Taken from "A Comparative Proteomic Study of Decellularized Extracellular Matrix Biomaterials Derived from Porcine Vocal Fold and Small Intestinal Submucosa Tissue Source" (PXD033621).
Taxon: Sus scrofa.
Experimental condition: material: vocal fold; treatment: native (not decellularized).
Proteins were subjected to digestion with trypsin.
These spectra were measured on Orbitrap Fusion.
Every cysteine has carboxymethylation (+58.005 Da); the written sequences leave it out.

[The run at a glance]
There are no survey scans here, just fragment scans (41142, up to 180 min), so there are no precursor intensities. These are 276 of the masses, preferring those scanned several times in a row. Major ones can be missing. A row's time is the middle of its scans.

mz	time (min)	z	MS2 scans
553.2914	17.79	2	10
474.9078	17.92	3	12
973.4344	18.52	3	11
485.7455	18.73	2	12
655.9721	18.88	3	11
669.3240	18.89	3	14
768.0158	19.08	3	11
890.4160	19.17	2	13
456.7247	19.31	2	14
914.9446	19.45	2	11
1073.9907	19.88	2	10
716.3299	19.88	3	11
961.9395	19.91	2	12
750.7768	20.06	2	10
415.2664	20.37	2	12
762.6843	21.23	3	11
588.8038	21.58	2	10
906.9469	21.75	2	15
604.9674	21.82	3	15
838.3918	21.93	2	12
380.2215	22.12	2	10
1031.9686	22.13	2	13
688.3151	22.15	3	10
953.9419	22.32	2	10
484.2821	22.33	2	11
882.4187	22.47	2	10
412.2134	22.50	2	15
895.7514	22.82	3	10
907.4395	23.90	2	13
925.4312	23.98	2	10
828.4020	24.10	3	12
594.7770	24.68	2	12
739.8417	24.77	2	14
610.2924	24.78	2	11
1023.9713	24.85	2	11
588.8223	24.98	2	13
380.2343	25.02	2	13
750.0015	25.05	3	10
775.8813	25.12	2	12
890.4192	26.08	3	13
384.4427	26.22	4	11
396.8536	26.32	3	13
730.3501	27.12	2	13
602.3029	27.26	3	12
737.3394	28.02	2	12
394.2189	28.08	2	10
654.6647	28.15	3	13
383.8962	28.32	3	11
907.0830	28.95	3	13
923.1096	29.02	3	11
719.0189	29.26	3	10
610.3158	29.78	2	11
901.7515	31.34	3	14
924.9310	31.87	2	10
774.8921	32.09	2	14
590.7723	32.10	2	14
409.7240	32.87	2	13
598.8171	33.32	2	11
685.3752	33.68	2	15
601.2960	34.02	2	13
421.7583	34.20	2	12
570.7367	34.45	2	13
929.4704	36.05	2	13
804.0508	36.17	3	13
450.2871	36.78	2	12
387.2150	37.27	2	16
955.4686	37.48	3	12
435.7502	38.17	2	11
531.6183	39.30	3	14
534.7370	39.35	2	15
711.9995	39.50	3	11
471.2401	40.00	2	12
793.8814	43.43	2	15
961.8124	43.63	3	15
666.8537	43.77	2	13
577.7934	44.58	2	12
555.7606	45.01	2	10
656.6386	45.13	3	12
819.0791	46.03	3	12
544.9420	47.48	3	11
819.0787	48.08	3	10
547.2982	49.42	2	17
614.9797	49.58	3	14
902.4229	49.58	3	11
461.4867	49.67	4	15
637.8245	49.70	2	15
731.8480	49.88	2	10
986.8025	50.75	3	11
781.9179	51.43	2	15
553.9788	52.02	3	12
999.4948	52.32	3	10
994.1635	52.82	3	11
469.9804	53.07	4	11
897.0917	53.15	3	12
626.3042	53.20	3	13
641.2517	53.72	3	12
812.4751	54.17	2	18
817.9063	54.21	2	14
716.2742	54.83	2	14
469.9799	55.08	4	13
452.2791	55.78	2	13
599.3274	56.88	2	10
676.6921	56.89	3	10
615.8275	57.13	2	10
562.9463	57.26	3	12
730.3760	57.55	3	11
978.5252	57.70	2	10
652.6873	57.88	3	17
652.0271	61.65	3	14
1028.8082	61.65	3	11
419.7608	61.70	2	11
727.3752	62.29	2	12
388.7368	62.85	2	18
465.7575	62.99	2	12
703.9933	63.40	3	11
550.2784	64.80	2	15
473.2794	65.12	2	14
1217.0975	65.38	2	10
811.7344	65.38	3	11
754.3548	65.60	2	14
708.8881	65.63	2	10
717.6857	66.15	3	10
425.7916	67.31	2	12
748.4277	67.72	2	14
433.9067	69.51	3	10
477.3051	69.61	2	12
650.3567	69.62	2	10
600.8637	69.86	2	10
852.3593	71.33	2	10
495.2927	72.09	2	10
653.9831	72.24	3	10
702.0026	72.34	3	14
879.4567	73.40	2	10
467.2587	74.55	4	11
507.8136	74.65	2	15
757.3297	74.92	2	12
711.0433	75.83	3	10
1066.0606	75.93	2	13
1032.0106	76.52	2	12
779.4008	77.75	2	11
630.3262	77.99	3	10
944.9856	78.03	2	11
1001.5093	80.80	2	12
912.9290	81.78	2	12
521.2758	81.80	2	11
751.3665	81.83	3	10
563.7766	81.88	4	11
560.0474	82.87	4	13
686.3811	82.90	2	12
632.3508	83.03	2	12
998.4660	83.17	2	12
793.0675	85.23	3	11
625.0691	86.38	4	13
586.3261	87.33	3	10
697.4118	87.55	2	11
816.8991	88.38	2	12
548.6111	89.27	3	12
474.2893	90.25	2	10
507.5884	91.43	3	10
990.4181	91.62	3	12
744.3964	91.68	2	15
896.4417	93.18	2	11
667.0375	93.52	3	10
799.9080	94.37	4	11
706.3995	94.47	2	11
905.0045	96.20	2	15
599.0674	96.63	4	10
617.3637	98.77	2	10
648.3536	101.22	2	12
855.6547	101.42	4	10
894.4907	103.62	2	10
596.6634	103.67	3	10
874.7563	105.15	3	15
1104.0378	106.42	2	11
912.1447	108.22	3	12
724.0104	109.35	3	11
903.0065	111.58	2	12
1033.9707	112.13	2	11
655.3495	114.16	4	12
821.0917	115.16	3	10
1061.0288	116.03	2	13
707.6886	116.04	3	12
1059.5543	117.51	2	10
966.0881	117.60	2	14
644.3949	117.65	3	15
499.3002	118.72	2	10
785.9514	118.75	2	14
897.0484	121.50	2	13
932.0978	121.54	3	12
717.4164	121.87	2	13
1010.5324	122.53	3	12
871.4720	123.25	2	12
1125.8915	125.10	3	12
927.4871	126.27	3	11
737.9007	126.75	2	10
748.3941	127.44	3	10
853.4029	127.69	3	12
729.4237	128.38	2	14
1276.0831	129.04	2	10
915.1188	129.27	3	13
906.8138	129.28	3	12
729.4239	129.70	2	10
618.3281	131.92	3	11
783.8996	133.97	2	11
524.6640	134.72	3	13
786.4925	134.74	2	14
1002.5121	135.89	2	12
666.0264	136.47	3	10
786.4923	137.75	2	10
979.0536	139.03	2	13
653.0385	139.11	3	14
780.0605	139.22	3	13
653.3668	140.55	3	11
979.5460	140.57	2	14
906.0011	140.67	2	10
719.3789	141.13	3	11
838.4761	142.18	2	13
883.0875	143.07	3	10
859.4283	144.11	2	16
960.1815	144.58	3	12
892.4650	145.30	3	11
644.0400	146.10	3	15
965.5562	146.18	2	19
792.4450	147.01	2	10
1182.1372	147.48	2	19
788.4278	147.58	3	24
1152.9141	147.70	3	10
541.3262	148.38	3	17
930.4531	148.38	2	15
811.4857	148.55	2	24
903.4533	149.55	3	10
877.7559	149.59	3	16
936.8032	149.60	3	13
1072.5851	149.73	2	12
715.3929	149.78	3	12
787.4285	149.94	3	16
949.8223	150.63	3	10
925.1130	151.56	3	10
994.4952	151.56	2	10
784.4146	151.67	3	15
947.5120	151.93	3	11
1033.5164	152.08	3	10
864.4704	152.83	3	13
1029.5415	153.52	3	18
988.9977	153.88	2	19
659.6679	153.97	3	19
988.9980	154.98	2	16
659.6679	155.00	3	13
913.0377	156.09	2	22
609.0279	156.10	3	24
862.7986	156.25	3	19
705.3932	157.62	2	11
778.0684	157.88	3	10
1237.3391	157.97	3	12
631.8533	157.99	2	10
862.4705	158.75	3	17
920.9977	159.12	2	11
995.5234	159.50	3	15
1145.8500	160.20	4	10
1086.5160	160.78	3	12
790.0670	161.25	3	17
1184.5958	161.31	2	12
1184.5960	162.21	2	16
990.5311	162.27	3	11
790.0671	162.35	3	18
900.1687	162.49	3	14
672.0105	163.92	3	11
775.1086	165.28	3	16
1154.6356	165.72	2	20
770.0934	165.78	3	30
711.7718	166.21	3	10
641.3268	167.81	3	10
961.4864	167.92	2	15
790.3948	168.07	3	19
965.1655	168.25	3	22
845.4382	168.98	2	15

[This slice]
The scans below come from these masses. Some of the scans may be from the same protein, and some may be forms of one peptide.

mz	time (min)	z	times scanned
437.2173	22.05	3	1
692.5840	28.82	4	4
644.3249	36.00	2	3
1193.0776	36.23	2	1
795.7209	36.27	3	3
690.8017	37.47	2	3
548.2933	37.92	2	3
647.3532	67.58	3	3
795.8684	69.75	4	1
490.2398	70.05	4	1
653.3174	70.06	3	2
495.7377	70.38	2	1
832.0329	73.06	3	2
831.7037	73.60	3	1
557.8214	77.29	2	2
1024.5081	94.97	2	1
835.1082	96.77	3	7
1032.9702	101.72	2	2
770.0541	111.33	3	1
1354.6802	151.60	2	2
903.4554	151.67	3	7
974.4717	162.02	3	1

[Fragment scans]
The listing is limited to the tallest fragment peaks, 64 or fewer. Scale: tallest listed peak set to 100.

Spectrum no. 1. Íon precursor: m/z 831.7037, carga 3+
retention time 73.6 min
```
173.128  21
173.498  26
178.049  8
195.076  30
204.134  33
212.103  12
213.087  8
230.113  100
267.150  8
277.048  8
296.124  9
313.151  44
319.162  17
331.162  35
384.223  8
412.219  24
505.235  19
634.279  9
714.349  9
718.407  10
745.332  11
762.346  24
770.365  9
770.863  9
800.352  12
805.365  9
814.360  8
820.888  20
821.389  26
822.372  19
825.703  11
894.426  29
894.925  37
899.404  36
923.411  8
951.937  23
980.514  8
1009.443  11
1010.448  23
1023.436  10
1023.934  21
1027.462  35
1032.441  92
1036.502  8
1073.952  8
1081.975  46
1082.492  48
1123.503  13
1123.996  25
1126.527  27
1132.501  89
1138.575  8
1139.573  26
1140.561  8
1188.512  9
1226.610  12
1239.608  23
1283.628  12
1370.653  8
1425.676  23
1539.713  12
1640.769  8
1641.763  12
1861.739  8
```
Proposed sequence: TQTVCDFTNGELVQHQEWDGK [very high]
Fragment annotation: y(2)+ = 204.134; b(2)-H2O+ = 212.103; b(2)-NH3+ = 213.087; b(2)+ = 230.113; int(CD) = 277.048; b(3)-H2O+ = 313.151; y(3)+ = 319.162; b(3)+ = 331.162; b(4)-H2O+ = 412.219; y(4)+ = 505.235; y(5)+ = 634.279; y(6)+ = 762.346; y(13)++ = 770.365; y(13)++ isotope = 770.863; y(14)++ = 820.888; y(14)++ isotope = 821.389; precursor-H2O+++ = 825.703; y(15)++ = 894.426; y(15)++ isotope = 894.925; y(7)+ = 899.404; y(16)++ = 951.937; y(8)-H2O+ = 1009.443; y(17)-H2O++ = 1023.436; y(17)-NH3++ = 1023.934; y(8)+ = 1027.462; y(17)++ = 1032.441; y(18)++ = 1081.975; y(19)-H2O++ = 1123.503; y(19)-NH3++ = 1123.996; y(9)+ = 1126.527; y(19)++ = 1132.501; y(10)+ = 1239.608; y(12)+ = 1425.676; y(13)+ = 1539.713; y(14)+ = 1640.769; y(14)+ isotope = 1641.763

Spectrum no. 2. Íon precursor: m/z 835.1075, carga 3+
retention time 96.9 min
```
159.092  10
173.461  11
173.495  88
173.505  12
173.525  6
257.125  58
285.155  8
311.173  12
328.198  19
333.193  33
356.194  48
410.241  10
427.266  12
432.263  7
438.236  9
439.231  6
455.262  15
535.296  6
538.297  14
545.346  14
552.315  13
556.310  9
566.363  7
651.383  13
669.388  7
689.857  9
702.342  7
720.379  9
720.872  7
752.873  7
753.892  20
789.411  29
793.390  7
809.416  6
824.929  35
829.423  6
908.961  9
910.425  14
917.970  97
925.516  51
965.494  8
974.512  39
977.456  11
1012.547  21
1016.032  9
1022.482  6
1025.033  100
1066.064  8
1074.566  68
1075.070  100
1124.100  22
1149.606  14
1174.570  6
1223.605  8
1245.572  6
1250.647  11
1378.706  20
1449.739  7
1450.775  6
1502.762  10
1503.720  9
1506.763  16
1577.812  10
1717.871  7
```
Proposed sequence: AGQVVTIWAAGAGATHSPPADLVWK [very high]
Fragment annotation: W immonium = 159.092; b(3)+ = 257.125; int(GQV) = 285.155; a(4)+ = 328.198; y(2)+ = 333.193; b(4)+ = 356.194; a(5)+ = 427.266; y(3)+ = 432.263; b(5)-NH3+ = 438.236; b(5)+ = 455.262; b(6)-H2O+ = 538.297; y(4)+ = 545.346; b(6)+ = 556.310; b(7)-H2O+ = 651.383; b(7)+ = 669.388; y(13)++ = 689.857; y(15)++ = 753.892; y(16)++ = 789.411; y(17)++ = 824.929; y(18)-H2O++ = 908.961; y(18)++ = 917.970; y(8)+ = 925.516; y(19)-H2O++ = 965.494; y(19)++ = 974.512; y(9)+ = 1012.547; y(20)-H2O++ = 1016.032; y(20)++ = 1025.033; y(21)-NH3++ = 1066.064; y(21)++ = 1074.566; y(21)++ isotope = 1075.070; y(22)++ = 1124.100; y(10)+ = 1149.606; y(11)+ = 1250.647; y(13)+ = 1378.706; y(14)+ = 1449.739; y(15)+ = 1506.763; y(16)+ = 1577.812

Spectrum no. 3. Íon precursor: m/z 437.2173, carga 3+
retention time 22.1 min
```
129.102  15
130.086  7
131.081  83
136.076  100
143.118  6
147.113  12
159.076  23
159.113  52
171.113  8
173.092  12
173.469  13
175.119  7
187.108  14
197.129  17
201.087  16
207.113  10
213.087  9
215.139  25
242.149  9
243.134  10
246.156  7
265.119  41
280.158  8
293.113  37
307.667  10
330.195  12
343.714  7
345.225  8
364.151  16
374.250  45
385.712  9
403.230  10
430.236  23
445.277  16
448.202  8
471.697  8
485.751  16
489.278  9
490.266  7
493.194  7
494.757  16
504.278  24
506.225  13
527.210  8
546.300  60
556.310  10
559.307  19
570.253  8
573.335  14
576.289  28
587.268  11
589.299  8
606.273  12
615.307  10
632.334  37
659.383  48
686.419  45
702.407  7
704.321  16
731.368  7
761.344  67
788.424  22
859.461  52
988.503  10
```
Proposed sequence: SAYEAELGDARK [very high]
Fragment annotation: y(1)-H2O+ = 129.102; y(1)-NH3+ = 130.086; a(2)+ = 131.081; Y immonium = 136.076; int(LG-CO) = 143.118; y(1)+ = 147.113; b(2)+ = 159.076; int(LG) = 171.113; int(EA-CO) = 173.092; int(EA) = 201.087; int(EL-CO) = 215.139; int(EL) = 243.134; int(YE-CO) = 265.119; int(YE) = 293.113; y(6)++ = 330.195; int(AYE) = 364.151; y(3)+ = 374.250; y(7)-H2O++ = 385.712; y(8)++ = 430.236; y(9)-H2O++ = 485.751; y(4)+ = 489.278; int(YEAE) = 493.194; y(9)++ = 494.757; y(5)+ = 546.300; y(10)++ = 576.289; y(6)+ = 659.383; y(7)+ = 788.424; y(8)+ = 859.461; y(9)+ = 988.503

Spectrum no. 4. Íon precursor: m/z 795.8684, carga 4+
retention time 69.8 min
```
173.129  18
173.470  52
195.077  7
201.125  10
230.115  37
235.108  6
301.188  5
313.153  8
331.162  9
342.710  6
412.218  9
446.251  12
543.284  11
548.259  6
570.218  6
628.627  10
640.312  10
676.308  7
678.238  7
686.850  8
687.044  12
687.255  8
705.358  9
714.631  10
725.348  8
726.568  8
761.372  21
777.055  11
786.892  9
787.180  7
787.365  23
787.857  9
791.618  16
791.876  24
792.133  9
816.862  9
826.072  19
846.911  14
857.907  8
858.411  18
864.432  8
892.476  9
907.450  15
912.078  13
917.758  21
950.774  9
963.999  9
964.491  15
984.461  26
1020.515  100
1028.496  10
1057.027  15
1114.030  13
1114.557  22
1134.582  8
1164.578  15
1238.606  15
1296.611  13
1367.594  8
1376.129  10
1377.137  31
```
Compared with scan 1, this peptide measures about 687.36 Da heavier. The peaks in common include that scan's b(2)+ and b(3)+. Moved by the same mass, divided by the ion's charge: that scan's y(13)++ to 1114.030 (y(19)++ here), y(14)++ to 1164.578 (y(20)++ here), y(17)++ to 1376.129 (y(23)++ here).
Proposed sequence: TQTVCDFTNGELVQHQEWDGKESTITR [high]
Fragment annotation: b(2)+ = 230.115; b(3)-H2O+ = 313.153; b(3)+ = 331.162; b(4)-H2O+ = 412.218; y(8)++ = 446.251; y(12)++ = 725.348; precursor-NH3++++ = 791.618; precursor-NH3++++ isotope = 791.876; precursor-NH3++++ 2nd isotope = 792.133; y(14)++ = 857.907; y(15)++ = 907.450; y(23)+++ = 917.758; y(24)+++ = 950.774; y(16)++ = 963.999; y(25)+++ = 984.461; y(17)++ = 1028.496; y(18)++ = 1057.027; y(19)++ = 1114.030; y(20)++ = 1164.578; b(12)+ = 1367.594; y(23)++ = 1376.129

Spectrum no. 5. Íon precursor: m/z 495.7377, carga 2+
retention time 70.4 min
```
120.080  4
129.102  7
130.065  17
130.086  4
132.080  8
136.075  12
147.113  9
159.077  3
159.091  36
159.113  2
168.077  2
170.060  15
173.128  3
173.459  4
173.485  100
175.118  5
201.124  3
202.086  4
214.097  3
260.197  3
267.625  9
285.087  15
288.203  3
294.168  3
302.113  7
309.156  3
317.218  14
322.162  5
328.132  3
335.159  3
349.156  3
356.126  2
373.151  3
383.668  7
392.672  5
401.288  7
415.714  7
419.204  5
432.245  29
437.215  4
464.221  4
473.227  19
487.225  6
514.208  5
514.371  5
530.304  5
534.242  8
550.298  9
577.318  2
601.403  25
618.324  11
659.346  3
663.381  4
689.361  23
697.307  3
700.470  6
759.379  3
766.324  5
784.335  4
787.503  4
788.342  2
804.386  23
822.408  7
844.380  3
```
Proposed sequence: WDAWN(+0.98)GLK [very high]
Fragment annotation: y(1)-H2O+ = 129.102; y(1)-NH3+ = 130.086; y(1)+ = 147.113; W immonium = 159.091; y(2)+ = 260.197; b(2)+ = 302.113; y(3)+ = 317.218; b(3)+ = 373.151; y(4)+ = 432.245; precursor-NH3++ = 487.225; y(5)+ = 618.324; y(6)+ = 689.361; y(7)+ = 804.386

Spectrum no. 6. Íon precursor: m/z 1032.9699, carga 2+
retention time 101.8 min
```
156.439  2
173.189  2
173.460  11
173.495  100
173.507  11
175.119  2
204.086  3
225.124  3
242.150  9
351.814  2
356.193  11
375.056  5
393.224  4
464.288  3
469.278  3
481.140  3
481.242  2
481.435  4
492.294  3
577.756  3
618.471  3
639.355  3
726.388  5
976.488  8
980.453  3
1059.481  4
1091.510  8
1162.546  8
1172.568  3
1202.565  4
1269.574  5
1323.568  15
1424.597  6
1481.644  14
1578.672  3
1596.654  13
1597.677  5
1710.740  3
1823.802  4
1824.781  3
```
Proposed sequence: LQNLDGTCADSYSFVFAR [very high]
Fragment annotation: y(1)+ = 175.119; b(2)-NH3+ = 225.124; b(2)+ = 242.150; b(3)+ = 356.193; y(3)+ = 393.224; b(4)+ = 469.278; int(SFVF) = 481.242; y(4)+ = 492.294; y(5)+ = 639.355; y(6)+ = 726.388; y(8)+ = 976.488; y(9)+ = 1091.510; y(10)+ = 1162.546; y(11)+ = 1323.568; y(12)+ = 1424.597; y(13)+ = 1481.644; y(14)-H2O+ = 1578.672; y(14)+ = 1596.654; y(16)+ = 1823.802

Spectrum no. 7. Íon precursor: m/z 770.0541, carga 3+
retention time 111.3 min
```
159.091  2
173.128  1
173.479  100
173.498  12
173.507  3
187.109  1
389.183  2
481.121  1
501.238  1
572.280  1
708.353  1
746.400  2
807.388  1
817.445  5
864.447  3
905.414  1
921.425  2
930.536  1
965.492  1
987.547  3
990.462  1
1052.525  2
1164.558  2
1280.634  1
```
Proposed sequence: TTPYQIACGISQGLADNTVVAK [low]
Fragment annotation: y(7)+ = 746.400; y(8)+ = 817.445; y(9)+ = 930.536; y(10)+ = 987.547

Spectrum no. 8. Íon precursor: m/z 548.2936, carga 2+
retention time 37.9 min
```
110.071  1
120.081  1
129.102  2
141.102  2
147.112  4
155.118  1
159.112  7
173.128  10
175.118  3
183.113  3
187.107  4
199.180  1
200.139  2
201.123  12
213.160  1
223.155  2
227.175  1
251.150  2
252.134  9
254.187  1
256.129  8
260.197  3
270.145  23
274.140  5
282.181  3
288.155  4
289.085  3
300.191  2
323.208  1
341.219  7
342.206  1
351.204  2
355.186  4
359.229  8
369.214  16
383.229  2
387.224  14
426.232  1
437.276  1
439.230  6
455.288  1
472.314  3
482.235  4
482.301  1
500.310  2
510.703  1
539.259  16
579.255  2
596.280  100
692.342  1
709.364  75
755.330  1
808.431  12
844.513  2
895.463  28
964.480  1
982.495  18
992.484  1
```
Proposed sequence: ISSVLGGGSYR [very high]
Fragment annotation: int(SV-CO) = 159.112; a(2)+ = 173.128; y(1)+ = 175.118; b(2)-H2O+ = 183.113; int(SV) = 187.107; b(2)+ = 201.123; int(VL) = 213.160; int(SSV-H2O) = 256.129; b(3)-H2O+ = 270.145; int(SSV) = 274.140; int(SVL-H2O) = 282.181; b(3)+ = 288.155; int(SVL) = 300.191; y(7)++ = 355.186; a(4)+ = 359.229; b(4)-H2O+ = 369.214; b(4)+ = 387.224; y(9)-H2O++ = 439.230; a(5)+ = 472.314; y(4)+ = 482.235; b(5)-H2O+ = 482.301; b(5)+ = 500.310; y(5)+ = 539.259; y(6)-NH3+ = 579.255; y(6)+ = 596.280; y(7)-NH3+ = 692.342; y(7)+ = 709.364; y(8)+ = 808.431; y(9)+ = 895.463; y(10)-H2O+ = 964.480; y(10)+ = 982.495

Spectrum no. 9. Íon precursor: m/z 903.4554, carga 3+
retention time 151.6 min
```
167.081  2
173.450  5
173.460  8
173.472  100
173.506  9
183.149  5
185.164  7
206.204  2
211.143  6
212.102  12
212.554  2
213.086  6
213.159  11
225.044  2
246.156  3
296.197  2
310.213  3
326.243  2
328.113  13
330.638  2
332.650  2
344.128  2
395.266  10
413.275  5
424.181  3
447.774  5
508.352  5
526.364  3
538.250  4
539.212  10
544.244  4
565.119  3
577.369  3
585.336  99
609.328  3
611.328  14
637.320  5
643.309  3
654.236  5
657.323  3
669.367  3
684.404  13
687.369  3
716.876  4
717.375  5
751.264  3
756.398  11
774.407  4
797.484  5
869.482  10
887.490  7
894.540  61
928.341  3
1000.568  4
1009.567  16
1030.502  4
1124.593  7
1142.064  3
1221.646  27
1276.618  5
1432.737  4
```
Proposed sequence: VLLSICSLLCDPNPDDPLVPEIAR [very high]
Fragment annotation: int(PL-CO) = 183.149; a(2)+ = 185.164; int(PL) = 211.143; int(PN) = 212.102; int(DP) = 213.086; b(2)+ = 213.159; y(2)+ = 246.156; int(PLV) = 310.213; b(3)+ = 326.243; int(PDD) = 328.113; b(4)-H2O+ = 395.266; b(4)+ = 413.275; int(DPNP) = 424.181; y(8)++ = 447.774; b(5)-H2O+ = 508.352; b(5)+ = 526.364; int(PDDPL) = 538.250; int(PNPDD) = 539.212; y(5)+ = 585.336; y(11)++ = 611.328; int(PDDPLV) = 637.320; b(6)-H2O+ = 669.367; y(6)+ = 684.404; b(6)+ = 687.369; y(13)++ = 716.876; y(13)++ isotope = 717.375; b(7)-H2O+ = 756.398; b(7)+ = 774.407; y(7)+ = 797.484; b(8)-H2O+ = 869.482; b(8)+ = 887.490; y(8)+ = 894.540; b(9)+ = 1000.568; y(9)+ = 1009.567; y(10)+ = 1124.593; y(11)+ = 1221.646; b(11)+ = 1276.618; y(13)+ = 1432.737

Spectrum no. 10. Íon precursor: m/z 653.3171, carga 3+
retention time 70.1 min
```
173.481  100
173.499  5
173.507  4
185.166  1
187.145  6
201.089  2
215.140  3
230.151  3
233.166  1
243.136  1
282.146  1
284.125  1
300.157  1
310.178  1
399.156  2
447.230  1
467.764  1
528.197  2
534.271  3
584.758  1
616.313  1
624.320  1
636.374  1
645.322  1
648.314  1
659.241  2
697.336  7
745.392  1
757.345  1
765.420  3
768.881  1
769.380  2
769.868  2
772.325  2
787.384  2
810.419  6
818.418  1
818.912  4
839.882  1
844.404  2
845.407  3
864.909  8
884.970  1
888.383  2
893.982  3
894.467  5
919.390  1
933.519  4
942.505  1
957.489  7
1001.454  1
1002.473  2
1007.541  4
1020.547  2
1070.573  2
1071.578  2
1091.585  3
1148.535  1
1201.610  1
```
Proposed sequence: TKPADDEMLFIYSHYK [very high]
Fragment annotation: b(2)+ = 230.151; y(2)+ = 310.178; y(4)+ = 534.271; y(5)+ = 697.336; b(7)+ = 757.345; y(6)+ = 810.419; y(14)++ = 864.909; b(8)+ = 888.383; y(7)+ = 957.489; y(8)+ = 1070.573; y(8)+ isotope = 1071.578; b(10)+ = 1148.535; y(9)+ = 1201.610

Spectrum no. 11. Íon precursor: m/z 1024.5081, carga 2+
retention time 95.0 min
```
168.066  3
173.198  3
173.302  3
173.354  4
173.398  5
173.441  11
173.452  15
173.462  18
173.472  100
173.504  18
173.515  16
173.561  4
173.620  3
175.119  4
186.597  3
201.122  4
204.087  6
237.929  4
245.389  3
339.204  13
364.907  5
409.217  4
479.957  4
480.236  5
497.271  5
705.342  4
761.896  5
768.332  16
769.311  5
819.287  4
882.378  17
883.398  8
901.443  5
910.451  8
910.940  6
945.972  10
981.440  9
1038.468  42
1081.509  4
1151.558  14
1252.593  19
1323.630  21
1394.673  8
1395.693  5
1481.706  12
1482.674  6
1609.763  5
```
Proposed sequence: DIPLQSAATLGVNPCTAYR [very high]
Fragment annotation: y(1)+ = 175.119; a(2)+ = 201.122; int(PLQ) = 339.204; y(3)+ = 409.217; int(PLQSA) = 497.271; y(6)+ = 768.332; y(7)+ = 882.378; y(17)-H2O++ = 901.443; y(17)++ = 910.451; y(8)+ = 981.440; y(9)+ = 1038.468; y(10)+ = 1151.558; y(11)+ = 1252.593; y(12)+ = 1323.630; y(13)+ = 1394.673; y(14)+ = 1481.706; y(15)+ = 1609.763

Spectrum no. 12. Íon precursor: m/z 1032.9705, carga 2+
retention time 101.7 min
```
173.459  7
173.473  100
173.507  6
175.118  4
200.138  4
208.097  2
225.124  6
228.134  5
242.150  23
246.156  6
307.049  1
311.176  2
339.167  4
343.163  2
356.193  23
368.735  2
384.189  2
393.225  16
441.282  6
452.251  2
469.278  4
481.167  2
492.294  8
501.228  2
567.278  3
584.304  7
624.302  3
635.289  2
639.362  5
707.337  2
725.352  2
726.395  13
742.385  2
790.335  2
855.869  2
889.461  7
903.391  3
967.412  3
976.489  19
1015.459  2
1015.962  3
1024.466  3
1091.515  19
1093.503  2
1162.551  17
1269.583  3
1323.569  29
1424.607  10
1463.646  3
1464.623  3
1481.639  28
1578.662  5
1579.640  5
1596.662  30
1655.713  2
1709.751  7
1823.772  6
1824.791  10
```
Same precursor as scan 6 and at about the same time. The peaks in common include that scan's y(6)+, y(8)+, y(9)+, y(10)+, y(11)+, y(12)+, y(13)+ and y(14)+.
Proposed sequence: LQNLDGTCADSYSFVFAR [very high]
Fragment annotation: y(1)+ = 175.118; int(NL-CO) = 200.138; b(2)-NH3+ = 225.124; int(NL) = 228.134; b(2)+ = 242.150; y(2)+ = 246.156; b(3)-NH3+ = 339.167; int(NLD) = 343.163; b(3)+ = 356.193; y(3)+ = 393.225; a(4)+ = 441.282; b(4)-NH3+ = 452.251; b(4)+ = 469.278; y(4)+ = 492.294; b(5)-NH3+ = 567.278; b(5)+ = 584.304; b(6)-NH3+ = 624.302; y(5)+ = 639.362; b(7)-NH3+ = 725.352; y(6)+ = 726.395; y(7)+ = 889.461; b(8)+ = 903.391; y(8)+ = 976.489; precursor-NH3++ = 1024.466; y(9)+ = 1091.515; y(10)+ = 1162.551; y(11)+ = 1323.569; y(12)+ = 1424.607; y(13)-NH3+ = 1464.623; y(13)+ = 1481.639; y(14)-H2O+ = 1578.662; y(14)-NH3+ = 1579.640; y(14)+ = 1596.662; y(15)+ = 1709.751

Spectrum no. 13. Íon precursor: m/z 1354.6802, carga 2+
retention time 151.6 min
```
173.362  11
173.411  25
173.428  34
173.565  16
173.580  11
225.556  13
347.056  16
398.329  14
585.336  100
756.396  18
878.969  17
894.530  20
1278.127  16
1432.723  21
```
Same neutral mass as scan 9, in a different charge state and at about the same time. Recurring here: scan 9's y(5)+, y(8)+ and y(13)+.
Proposed sequence: VLLSICSLLCDPNPDDPLVPEIAR [low]
Fragment annotation: y(5)+ = 585.336; b(7)-H2O+ = 756.396; y(8)+ = 894.530; y(13)+ = 1432.723

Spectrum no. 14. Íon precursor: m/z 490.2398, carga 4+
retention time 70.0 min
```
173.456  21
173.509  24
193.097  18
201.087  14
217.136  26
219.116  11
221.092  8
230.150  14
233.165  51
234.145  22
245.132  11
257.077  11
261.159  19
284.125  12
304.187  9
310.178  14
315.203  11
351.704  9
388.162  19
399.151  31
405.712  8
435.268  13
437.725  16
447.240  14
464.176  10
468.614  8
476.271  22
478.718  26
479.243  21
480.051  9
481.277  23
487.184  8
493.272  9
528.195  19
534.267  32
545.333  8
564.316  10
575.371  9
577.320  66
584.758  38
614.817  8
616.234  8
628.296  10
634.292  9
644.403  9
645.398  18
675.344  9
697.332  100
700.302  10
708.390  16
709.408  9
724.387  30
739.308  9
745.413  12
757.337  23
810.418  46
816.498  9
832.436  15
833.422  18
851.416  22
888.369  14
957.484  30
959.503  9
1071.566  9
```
The same neutral mass as scan 10, in a different charge state and at about the same time. The peaks in common include scan 10's b(2)+, b(7)+, b(8)+, y(2)+, y(4)+, y(5)+, y(6)+ and y(7)+.
Proposed sequence: TKPADDEMLFIYSHYK [very high]
Fragment annotation: b(2)+ = 230.150; int(PAD) = 284.125; y(2)+ = 310.178; int(YSH) = 388.162; int(PADD) = 399.151; y(6)++ = 405.712; y(3)+ = 447.240; y(7)++ = 479.243; int(PADDE) = 528.195; y(4)+ = 534.267; b(6)+ = 628.296; y(5)+ = 697.332; b(7)+ = 757.337; y(6)+ = 810.418; b(8)+ = 888.369; y(7)+ = 957.484

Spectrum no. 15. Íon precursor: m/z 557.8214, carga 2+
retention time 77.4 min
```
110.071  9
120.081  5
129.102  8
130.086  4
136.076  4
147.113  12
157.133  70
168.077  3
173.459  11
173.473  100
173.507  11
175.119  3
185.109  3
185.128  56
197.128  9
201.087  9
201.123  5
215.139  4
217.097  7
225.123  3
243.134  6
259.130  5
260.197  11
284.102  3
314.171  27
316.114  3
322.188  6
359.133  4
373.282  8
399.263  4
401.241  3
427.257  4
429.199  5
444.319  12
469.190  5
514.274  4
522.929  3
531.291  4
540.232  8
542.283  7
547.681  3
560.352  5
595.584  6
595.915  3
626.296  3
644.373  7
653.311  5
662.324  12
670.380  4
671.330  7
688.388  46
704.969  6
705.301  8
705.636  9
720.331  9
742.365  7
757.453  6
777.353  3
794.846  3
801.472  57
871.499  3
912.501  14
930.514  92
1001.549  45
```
Proposed sequence: LAELEDALLK [very high]
Fragment annotation: y(1)-H2O+ = 129.102; y(1)-NH3+ = 130.086; y(1)+ = 147.113; a(2)+ = 157.133; b(2)+ = 185.128; int(AE) = 201.087; int(EL-CO) = 215.139; int(EL-H2O) = 225.123; int(EL) = 243.134; y(2)+ = 260.197; b(3)+ = 314.171; int(EDA) = 316.114; y(3)+ = 373.282; a(4)+ = 399.263; y(7)++ = 401.241; b(4)+ = 427.257; int(LEDA) = 429.199; y(4)+ = 444.319; b(6)-H2O+ = 653.311; y(6)-H2O+ = 670.380; b(6)+ = 671.330; y(6)+ = 688.388; b(7)+ = 742.365; y(7)+ = 801.472; y(8)-H2O+ = 912.501; y(8)+ = 930.514; y(9)+ = 1001.549

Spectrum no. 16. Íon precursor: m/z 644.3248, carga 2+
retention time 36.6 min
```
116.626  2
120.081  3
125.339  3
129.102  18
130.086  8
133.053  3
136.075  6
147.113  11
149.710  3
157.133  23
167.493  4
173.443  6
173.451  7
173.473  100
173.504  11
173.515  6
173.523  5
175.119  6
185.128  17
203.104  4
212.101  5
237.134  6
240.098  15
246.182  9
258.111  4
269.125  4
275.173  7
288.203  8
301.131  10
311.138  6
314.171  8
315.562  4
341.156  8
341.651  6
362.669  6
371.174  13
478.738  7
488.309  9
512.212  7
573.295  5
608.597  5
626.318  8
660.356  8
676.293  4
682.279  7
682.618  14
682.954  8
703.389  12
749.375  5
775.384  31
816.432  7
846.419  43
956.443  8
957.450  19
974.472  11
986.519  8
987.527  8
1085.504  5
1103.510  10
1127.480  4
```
Proposed sequence: LAEELVAEEER [very low]
Fragment annotation: a(2)+ = 157.133; y(1)+ = 175.119; b(2)+ = 185.128; b(3)+ = 314.171; y(8)-H2O++ = 478.738; y(8)-NH3+ = 957.450; y(8)+ = 974.472; y(9)-H2O+ = 1085.504; y(9)+ = 1103.510

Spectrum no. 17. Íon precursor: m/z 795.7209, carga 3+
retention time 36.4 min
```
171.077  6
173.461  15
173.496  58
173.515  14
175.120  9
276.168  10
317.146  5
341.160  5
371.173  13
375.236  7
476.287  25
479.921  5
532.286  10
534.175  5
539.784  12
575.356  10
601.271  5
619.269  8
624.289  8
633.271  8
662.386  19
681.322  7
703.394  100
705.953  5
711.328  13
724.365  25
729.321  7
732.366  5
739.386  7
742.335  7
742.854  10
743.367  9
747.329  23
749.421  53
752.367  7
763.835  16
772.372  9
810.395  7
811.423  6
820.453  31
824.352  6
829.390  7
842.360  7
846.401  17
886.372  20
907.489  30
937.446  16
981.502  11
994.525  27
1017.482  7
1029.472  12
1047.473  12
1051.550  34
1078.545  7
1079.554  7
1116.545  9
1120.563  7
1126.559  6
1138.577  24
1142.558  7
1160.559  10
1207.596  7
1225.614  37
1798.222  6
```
Proposed sequence: ASASSSGAQVGGSISSGSSASSVTVTR [very high]
Fragment annotation: y(1)+ = 175.120; y(2)+ = 276.168; b(4)+ = 317.146; y(3)+ = 375.236; y(4)+ = 476.287; y(5)+ = 575.356; b(8)-H2O+ = 601.271; b(8)+ = 619.269; y(6)+ = 662.386; b(9)-H2O+ = 729.321; b(9)+ = 747.329; y(7)+ = 749.421; y(18)-NH3++ = 811.423; y(8)+ = 820.453; b(10)+ = 846.401; y(9)+ = 907.489; y(10)+ = 994.525; b(13)-H2O+ = 1029.472; b(13)+ = 1047.473; y(11)+ = 1051.550; y(24)++ = 1078.545; y(12)-H2O+ = 1120.563; y(12)+ = 1138.577; b(14)-H2O+ = 1142.558; b(14)+ = 1160.559; y(13)-H2O+ = 1207.596; y(13)+ = 1225.614

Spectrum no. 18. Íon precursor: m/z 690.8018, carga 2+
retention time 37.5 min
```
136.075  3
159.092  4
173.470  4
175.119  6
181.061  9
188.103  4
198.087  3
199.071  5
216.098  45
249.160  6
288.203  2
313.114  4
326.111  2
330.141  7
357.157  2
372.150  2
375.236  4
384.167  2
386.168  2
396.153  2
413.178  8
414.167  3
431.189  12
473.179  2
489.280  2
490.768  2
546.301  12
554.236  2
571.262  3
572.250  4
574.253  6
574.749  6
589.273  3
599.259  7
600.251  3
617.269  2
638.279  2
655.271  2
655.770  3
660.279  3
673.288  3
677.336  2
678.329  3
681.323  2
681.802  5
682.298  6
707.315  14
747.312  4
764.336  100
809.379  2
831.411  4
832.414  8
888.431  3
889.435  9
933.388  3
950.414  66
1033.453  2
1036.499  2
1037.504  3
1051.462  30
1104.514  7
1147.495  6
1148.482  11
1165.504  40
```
Proposed sequence: SQNTWGCGNSLR [very high]
Fragment annotation: W immonium = 159.092; y(1)+ = 175.119; a(2)+ = 188.103; b(2)-H2O+ = 198.087; b(2)-NH3+ = 199.071; b(2)+ = 216.098; y(2)+ = 288.203; b(3)-NH3+ = 313.114; b(3)+ = 330.141; y(3)+ = 375.236; b(4)-H2O+ = 413.178; b(4)-NH3+ = 414.167; b(4)+ = 431.189; y(4)+ = 489.280; y(5)+ = 546.301; y(10)-H2O++ = 574.253; y(10)-NH3++ = 574.749; a(5)+ = 589.273; b(5)-H2O+ = 599.259; b(5)+ = 617.269; y(11)-H2O++ = 638.279; precursor-H2O++ = 681.802; precursor-H2O++ isotope = 682.298; y(6)+ = 707.315; y(7)-NH3+ = 747.312; y(7)+ = 764.336; y(8)-NH3+ = 933.388; y(8)+ = 950.414; y(9)-H2O+ = 1033.453; y(9)+ = 1051.462; y(10)-H2O+ = 1147.495; y(10)-NH3+ = 1148.482; y(10)+ = 1165.504

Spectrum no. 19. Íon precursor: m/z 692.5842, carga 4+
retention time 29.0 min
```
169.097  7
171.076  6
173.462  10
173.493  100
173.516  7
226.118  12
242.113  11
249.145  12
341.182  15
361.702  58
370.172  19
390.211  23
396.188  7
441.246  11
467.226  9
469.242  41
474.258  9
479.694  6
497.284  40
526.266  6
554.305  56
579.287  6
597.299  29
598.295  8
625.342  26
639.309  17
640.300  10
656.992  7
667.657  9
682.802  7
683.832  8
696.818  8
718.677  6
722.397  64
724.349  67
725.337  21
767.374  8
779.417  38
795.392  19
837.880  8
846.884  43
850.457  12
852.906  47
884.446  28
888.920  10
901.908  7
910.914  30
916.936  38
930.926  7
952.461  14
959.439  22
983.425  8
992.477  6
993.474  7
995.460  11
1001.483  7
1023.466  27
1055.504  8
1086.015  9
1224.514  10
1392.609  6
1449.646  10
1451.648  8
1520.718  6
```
Proposed sequence: unidentified

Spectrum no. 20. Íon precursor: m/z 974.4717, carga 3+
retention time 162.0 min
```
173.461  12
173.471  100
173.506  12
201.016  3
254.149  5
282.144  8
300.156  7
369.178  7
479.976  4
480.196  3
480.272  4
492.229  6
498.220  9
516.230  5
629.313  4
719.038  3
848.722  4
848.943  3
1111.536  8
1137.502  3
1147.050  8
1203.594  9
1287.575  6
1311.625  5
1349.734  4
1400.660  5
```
Proposed sequence: (+42.01)-ASVSELACIYSALILHDDEVTVTEDK [high]
Fragment annotation: b(3)-H2O+ = 282.144; b(3)+ = 300.156; b(4)-H2O+ = 369.178; y(4)+ = 492.229; b(5)-H2O+ = 498.220; b(5)+ = 516.230; b(6)+ = 629.313; y(19)++ = 1111.536; b(10)+ = 1137.502; y(20)++ = 1147.050; y(21)++ = 1203.594; y(11)+ = 1287.575; y(23)++ = 1311.625; y(12)+ = 1400.660

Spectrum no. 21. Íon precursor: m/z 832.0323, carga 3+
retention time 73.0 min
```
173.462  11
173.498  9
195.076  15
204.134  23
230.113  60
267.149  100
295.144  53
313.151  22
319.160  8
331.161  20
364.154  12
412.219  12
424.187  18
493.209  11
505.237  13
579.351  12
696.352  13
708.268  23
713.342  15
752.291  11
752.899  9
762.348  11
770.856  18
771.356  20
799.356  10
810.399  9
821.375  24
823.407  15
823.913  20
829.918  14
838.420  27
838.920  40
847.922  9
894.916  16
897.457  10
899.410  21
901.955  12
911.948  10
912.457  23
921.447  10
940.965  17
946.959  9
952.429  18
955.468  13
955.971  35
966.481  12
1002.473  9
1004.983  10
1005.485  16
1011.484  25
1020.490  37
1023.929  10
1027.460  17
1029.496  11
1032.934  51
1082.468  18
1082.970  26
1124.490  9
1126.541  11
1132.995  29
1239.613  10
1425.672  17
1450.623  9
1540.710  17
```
Against scan 1, the neutral mass is about 0.99 Da heavier. Shared peaks include that scan's y(3)+, y(4)+, y(6)+, y(7)+, y(8)+, y(9)+, y(10)+ and y(12)+. Moved by the same mass, divided by the ion's charge: that scan's y(13)+ to 1540.710, y(13)++ to 770.856, y(14)++ to 821.375, y(15)++ to 894.916, y(16)++ to 952.429.
Proposed sequence: TQTVCDFTN(+0.98)GELVQHQEWDGK [very high]
Fragment annotation: y(2)+ = 204.134; b(2)+ = 230.113; b(3)-H2O+ = 313.151; y(3)+ = 319.160; b(3)+ = 331.161; int(DFT) = 364.154; b(4)-H2O+ = 412.219; y(4)+ = 505.237; y(12)++ = 713.342; y(6)+ = 762.348; y(13)++ = 770.856; y(13)++ isotope = 771.356; y(14)++ = 821.375; y(15)++ = 894.916; y(7)+ = 899.410; y(16)++ = 952.429; y(17)-H2O++ = 1023.929; y(8)+ = 1027.460; y(17)++ = 1032.934; y(18)++ = 1082.468; y(18)++ isotope = 1082.970; y(19)-NH3++ = 1124.490; y(9)+ = 1126.541; y(19)++ = 1132.995; y(10)+ = 1239.613; y(12)+ = 1425.672; b(13)-NH3+ = 1450.623; y(13)+ = 1540.710

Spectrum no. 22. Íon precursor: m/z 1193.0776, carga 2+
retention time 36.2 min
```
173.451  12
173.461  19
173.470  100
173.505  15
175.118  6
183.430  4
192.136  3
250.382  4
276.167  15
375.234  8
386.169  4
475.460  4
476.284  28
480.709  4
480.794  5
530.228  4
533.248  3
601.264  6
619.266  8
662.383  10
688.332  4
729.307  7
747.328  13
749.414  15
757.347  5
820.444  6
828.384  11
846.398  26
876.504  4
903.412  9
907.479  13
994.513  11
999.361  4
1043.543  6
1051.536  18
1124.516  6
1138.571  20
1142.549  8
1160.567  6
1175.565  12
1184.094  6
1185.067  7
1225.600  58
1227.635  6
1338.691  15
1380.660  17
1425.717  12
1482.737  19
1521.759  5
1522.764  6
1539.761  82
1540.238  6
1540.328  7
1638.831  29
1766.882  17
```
The same neutral mass as scan 17, in a different charge state and at about the same time. Shared peaks include scan 17's y(6)+, y(7)+, y(8)+, y(9)+, y(10)+, y(11)+, y(12)+ and y(13)+.
Proposed sequence: ASASSSGAQVGGSISSGSSASSVTVTR [very high]
Fragment annotation: y(1)+ = 175.118; y(2)+ = 276.167; y(3)+ = 375.234; b(5)-H2O+ = 386.169; y(4)+ = 476.284; b(7)-H2O+ = 530.228; b(8)-H2O+ = 601.264; b(8)+ = 619.266; y(6)+ = 662.383; b(9)-H2O+ = 729.307; b(9)+ = 747.328; y(7)+ = 749.414; y(8)+ = 820.444; b(10)-H2O+ = 828.384; b(10)+ = 846.398; b(11)+ = 903.412; y(9)+ = 907.479; y(10)+ = 994.513; y(11)+ = 1051.536; y(12)+ = 1138.571; b(14)-H2O+ = 1142.549; b(14)+ = 1160.567; y(13)+ = 1225.600; y(14)+ = 1338.691; y(15)+ = 1425.717; y(16)+ = 1482.737; y(17)-H2O+ = 1521.759; y(17)-H2O+ isotope = 1522.764; y(17)+ = 1539.761; y(18)+ = 1638.831; y(19)+ = 1766.882

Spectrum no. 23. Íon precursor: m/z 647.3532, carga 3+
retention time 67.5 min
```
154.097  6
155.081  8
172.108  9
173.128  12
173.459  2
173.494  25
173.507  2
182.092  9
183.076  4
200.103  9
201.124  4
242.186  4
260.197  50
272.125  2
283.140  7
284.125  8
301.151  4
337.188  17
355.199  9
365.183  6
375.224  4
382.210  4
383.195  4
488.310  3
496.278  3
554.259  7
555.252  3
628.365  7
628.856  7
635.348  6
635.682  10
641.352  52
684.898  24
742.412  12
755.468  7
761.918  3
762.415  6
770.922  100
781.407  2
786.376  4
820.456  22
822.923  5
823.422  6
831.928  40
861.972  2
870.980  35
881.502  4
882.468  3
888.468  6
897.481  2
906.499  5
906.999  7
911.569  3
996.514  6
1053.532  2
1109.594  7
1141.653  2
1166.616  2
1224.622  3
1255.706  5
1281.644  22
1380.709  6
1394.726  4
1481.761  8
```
Proposed sequence: QATVGDINTERPGILDLK [very high]
Fragment annotation: int(PG) = 155.081; a(2)+ = 172.108; int(TV-CO) = 173.128; b(2)-H2O+ = 182.092; b(2)-NH3+ = 183.076; b(2)+ = 200.103; int(TV) = 201.124; y(2)-H2O+ = 242.186; y(2)+ = 260.197; int(VGD) = 272.125; b(3)-H2O+ = 283.140; b(3)-NH3+ = 284.125; b(3)+ = 301.151; y(3)+ = 375.224; b(4)-H2O+ = 382.210; b(4)-NH3+ = 383.195; y(4)+ = 488.310; int(PGILD) = 496.278; b(6)-H2O+ = 554.259; precursor-H2O+++ = 641.352; y(12)++ = 684.898; y(13)++ = 742.412; y(7)+ = 755.468; y(14)-H2O++ = 761.918; y(14)-NH3++ = 762.415; y(14)++ = 770.922; y(15)++ = 820.456; b(16)-H2O++ = 831.928; y(16)-H2O++ = 861.972; y(16)++ = 870.980; b(17)-H2O++ = 888.468; b(17)++ = 897.481; y(17)++ = 906.499; y(17)++ isotope = 906.999; y(8)+ = 911.569; y(10)+ = 1141.653; y(11)+ = 1255.706

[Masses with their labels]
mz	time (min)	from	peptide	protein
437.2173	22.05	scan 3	SAYEAELGDARK	LMNA
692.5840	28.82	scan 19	not assigned	-
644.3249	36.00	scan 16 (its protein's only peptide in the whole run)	LAEELVAEEER (only a guess)	TTC31, if the peptide is right (rests on one peptide)
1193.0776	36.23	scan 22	ASASSSGAQVGGSISSGSSASSVTVTR	LMNA
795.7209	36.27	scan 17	ASASSSGAQVGGSISSGSSASSVTVTR	LMNA
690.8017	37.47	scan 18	SQNTWGCGNSLR	LMNA
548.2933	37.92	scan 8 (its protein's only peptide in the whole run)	ISSVLGGGSYR	Keratin, type I cytoskeletal 14 (A0A8D0ZA81) (or a close relative) (rests on one peptide)
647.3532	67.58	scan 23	QATVGDINTERPGILDLK	DBI
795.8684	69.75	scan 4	TQTVCDFTNGELVQHQEWDGKESTITR	Cytosolic fatty-acid binding proteins domain-containing protein (A0A8D0WWD7)
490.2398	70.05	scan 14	TKPADDEMLFIYSHYK	DBI
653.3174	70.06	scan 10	TKPADDEMLFIYSHYK	DBI
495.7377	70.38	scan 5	WDAWN(+0.98)GLK	DBI
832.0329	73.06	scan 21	TQTVCDFTN(+0.98)GELVQHQEWDGK	Cytosolic fatty-acid binding proteins domain-containing protein (A0A8D0WWD7)
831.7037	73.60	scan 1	TQTVCDFTNGELVQHQEWDGK	Cytosolic fatty-acid binding proteins domain-containing protein (A0A8D0WWD7)
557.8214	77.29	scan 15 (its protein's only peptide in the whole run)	LAELEDALLK	KRT6A (or a close relative) (rests on one peptide)
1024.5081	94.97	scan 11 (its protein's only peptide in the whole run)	DIPLQSAATLGVNPCTAYR	Enoyl-[acyl-carrier-protein] reductase, mitochondrial (A0A480PUE0) (rests on one peptide)
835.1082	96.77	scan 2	AGQVVTIWAAGAGATHSPPADLVWK	LMNA
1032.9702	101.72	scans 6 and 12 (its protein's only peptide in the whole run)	LQNLDGTCADSYSFVFAR	RBP4 (rests on one peptide)
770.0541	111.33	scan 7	TTPYQIACGISQGLADNTVVAK (uncertain)	TARS1, if the peptide is right
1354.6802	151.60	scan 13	VLLSICSLLCDPNPDDPLVPEIAR (uncertain)	UBE2D2, if the peptide is right
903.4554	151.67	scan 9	VLLSICSLLCDPNPDDPLVPEIAR	UBE2D2
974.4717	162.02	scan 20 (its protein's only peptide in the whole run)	(+42.01)-ASVSELACIYSALILHDDEVTVTEDK	RPLP1 (rests on one peptide)

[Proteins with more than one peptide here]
- Scans 1, 4 and 21: 2 peptides of Cytosolic fatty-acid binding proteins domain-containing protein (A0A8D0WWD7). These scans cover residues 182-208 of its 235 residues.
- Scans 2, 3, 17, 18 and 22: 4 peptides of Prelamin-A/C (LMNA, Q3ZD69). These scans cover residues 79-90, 491-527 and 598-624 of its 664 residues.
- Scans 5, 10, 14 and 23: 3 peptides of Acyl-CoA-binding protein (DBI, P12026). These scans cover residues 18-51 and 56-63 of its 87 residues.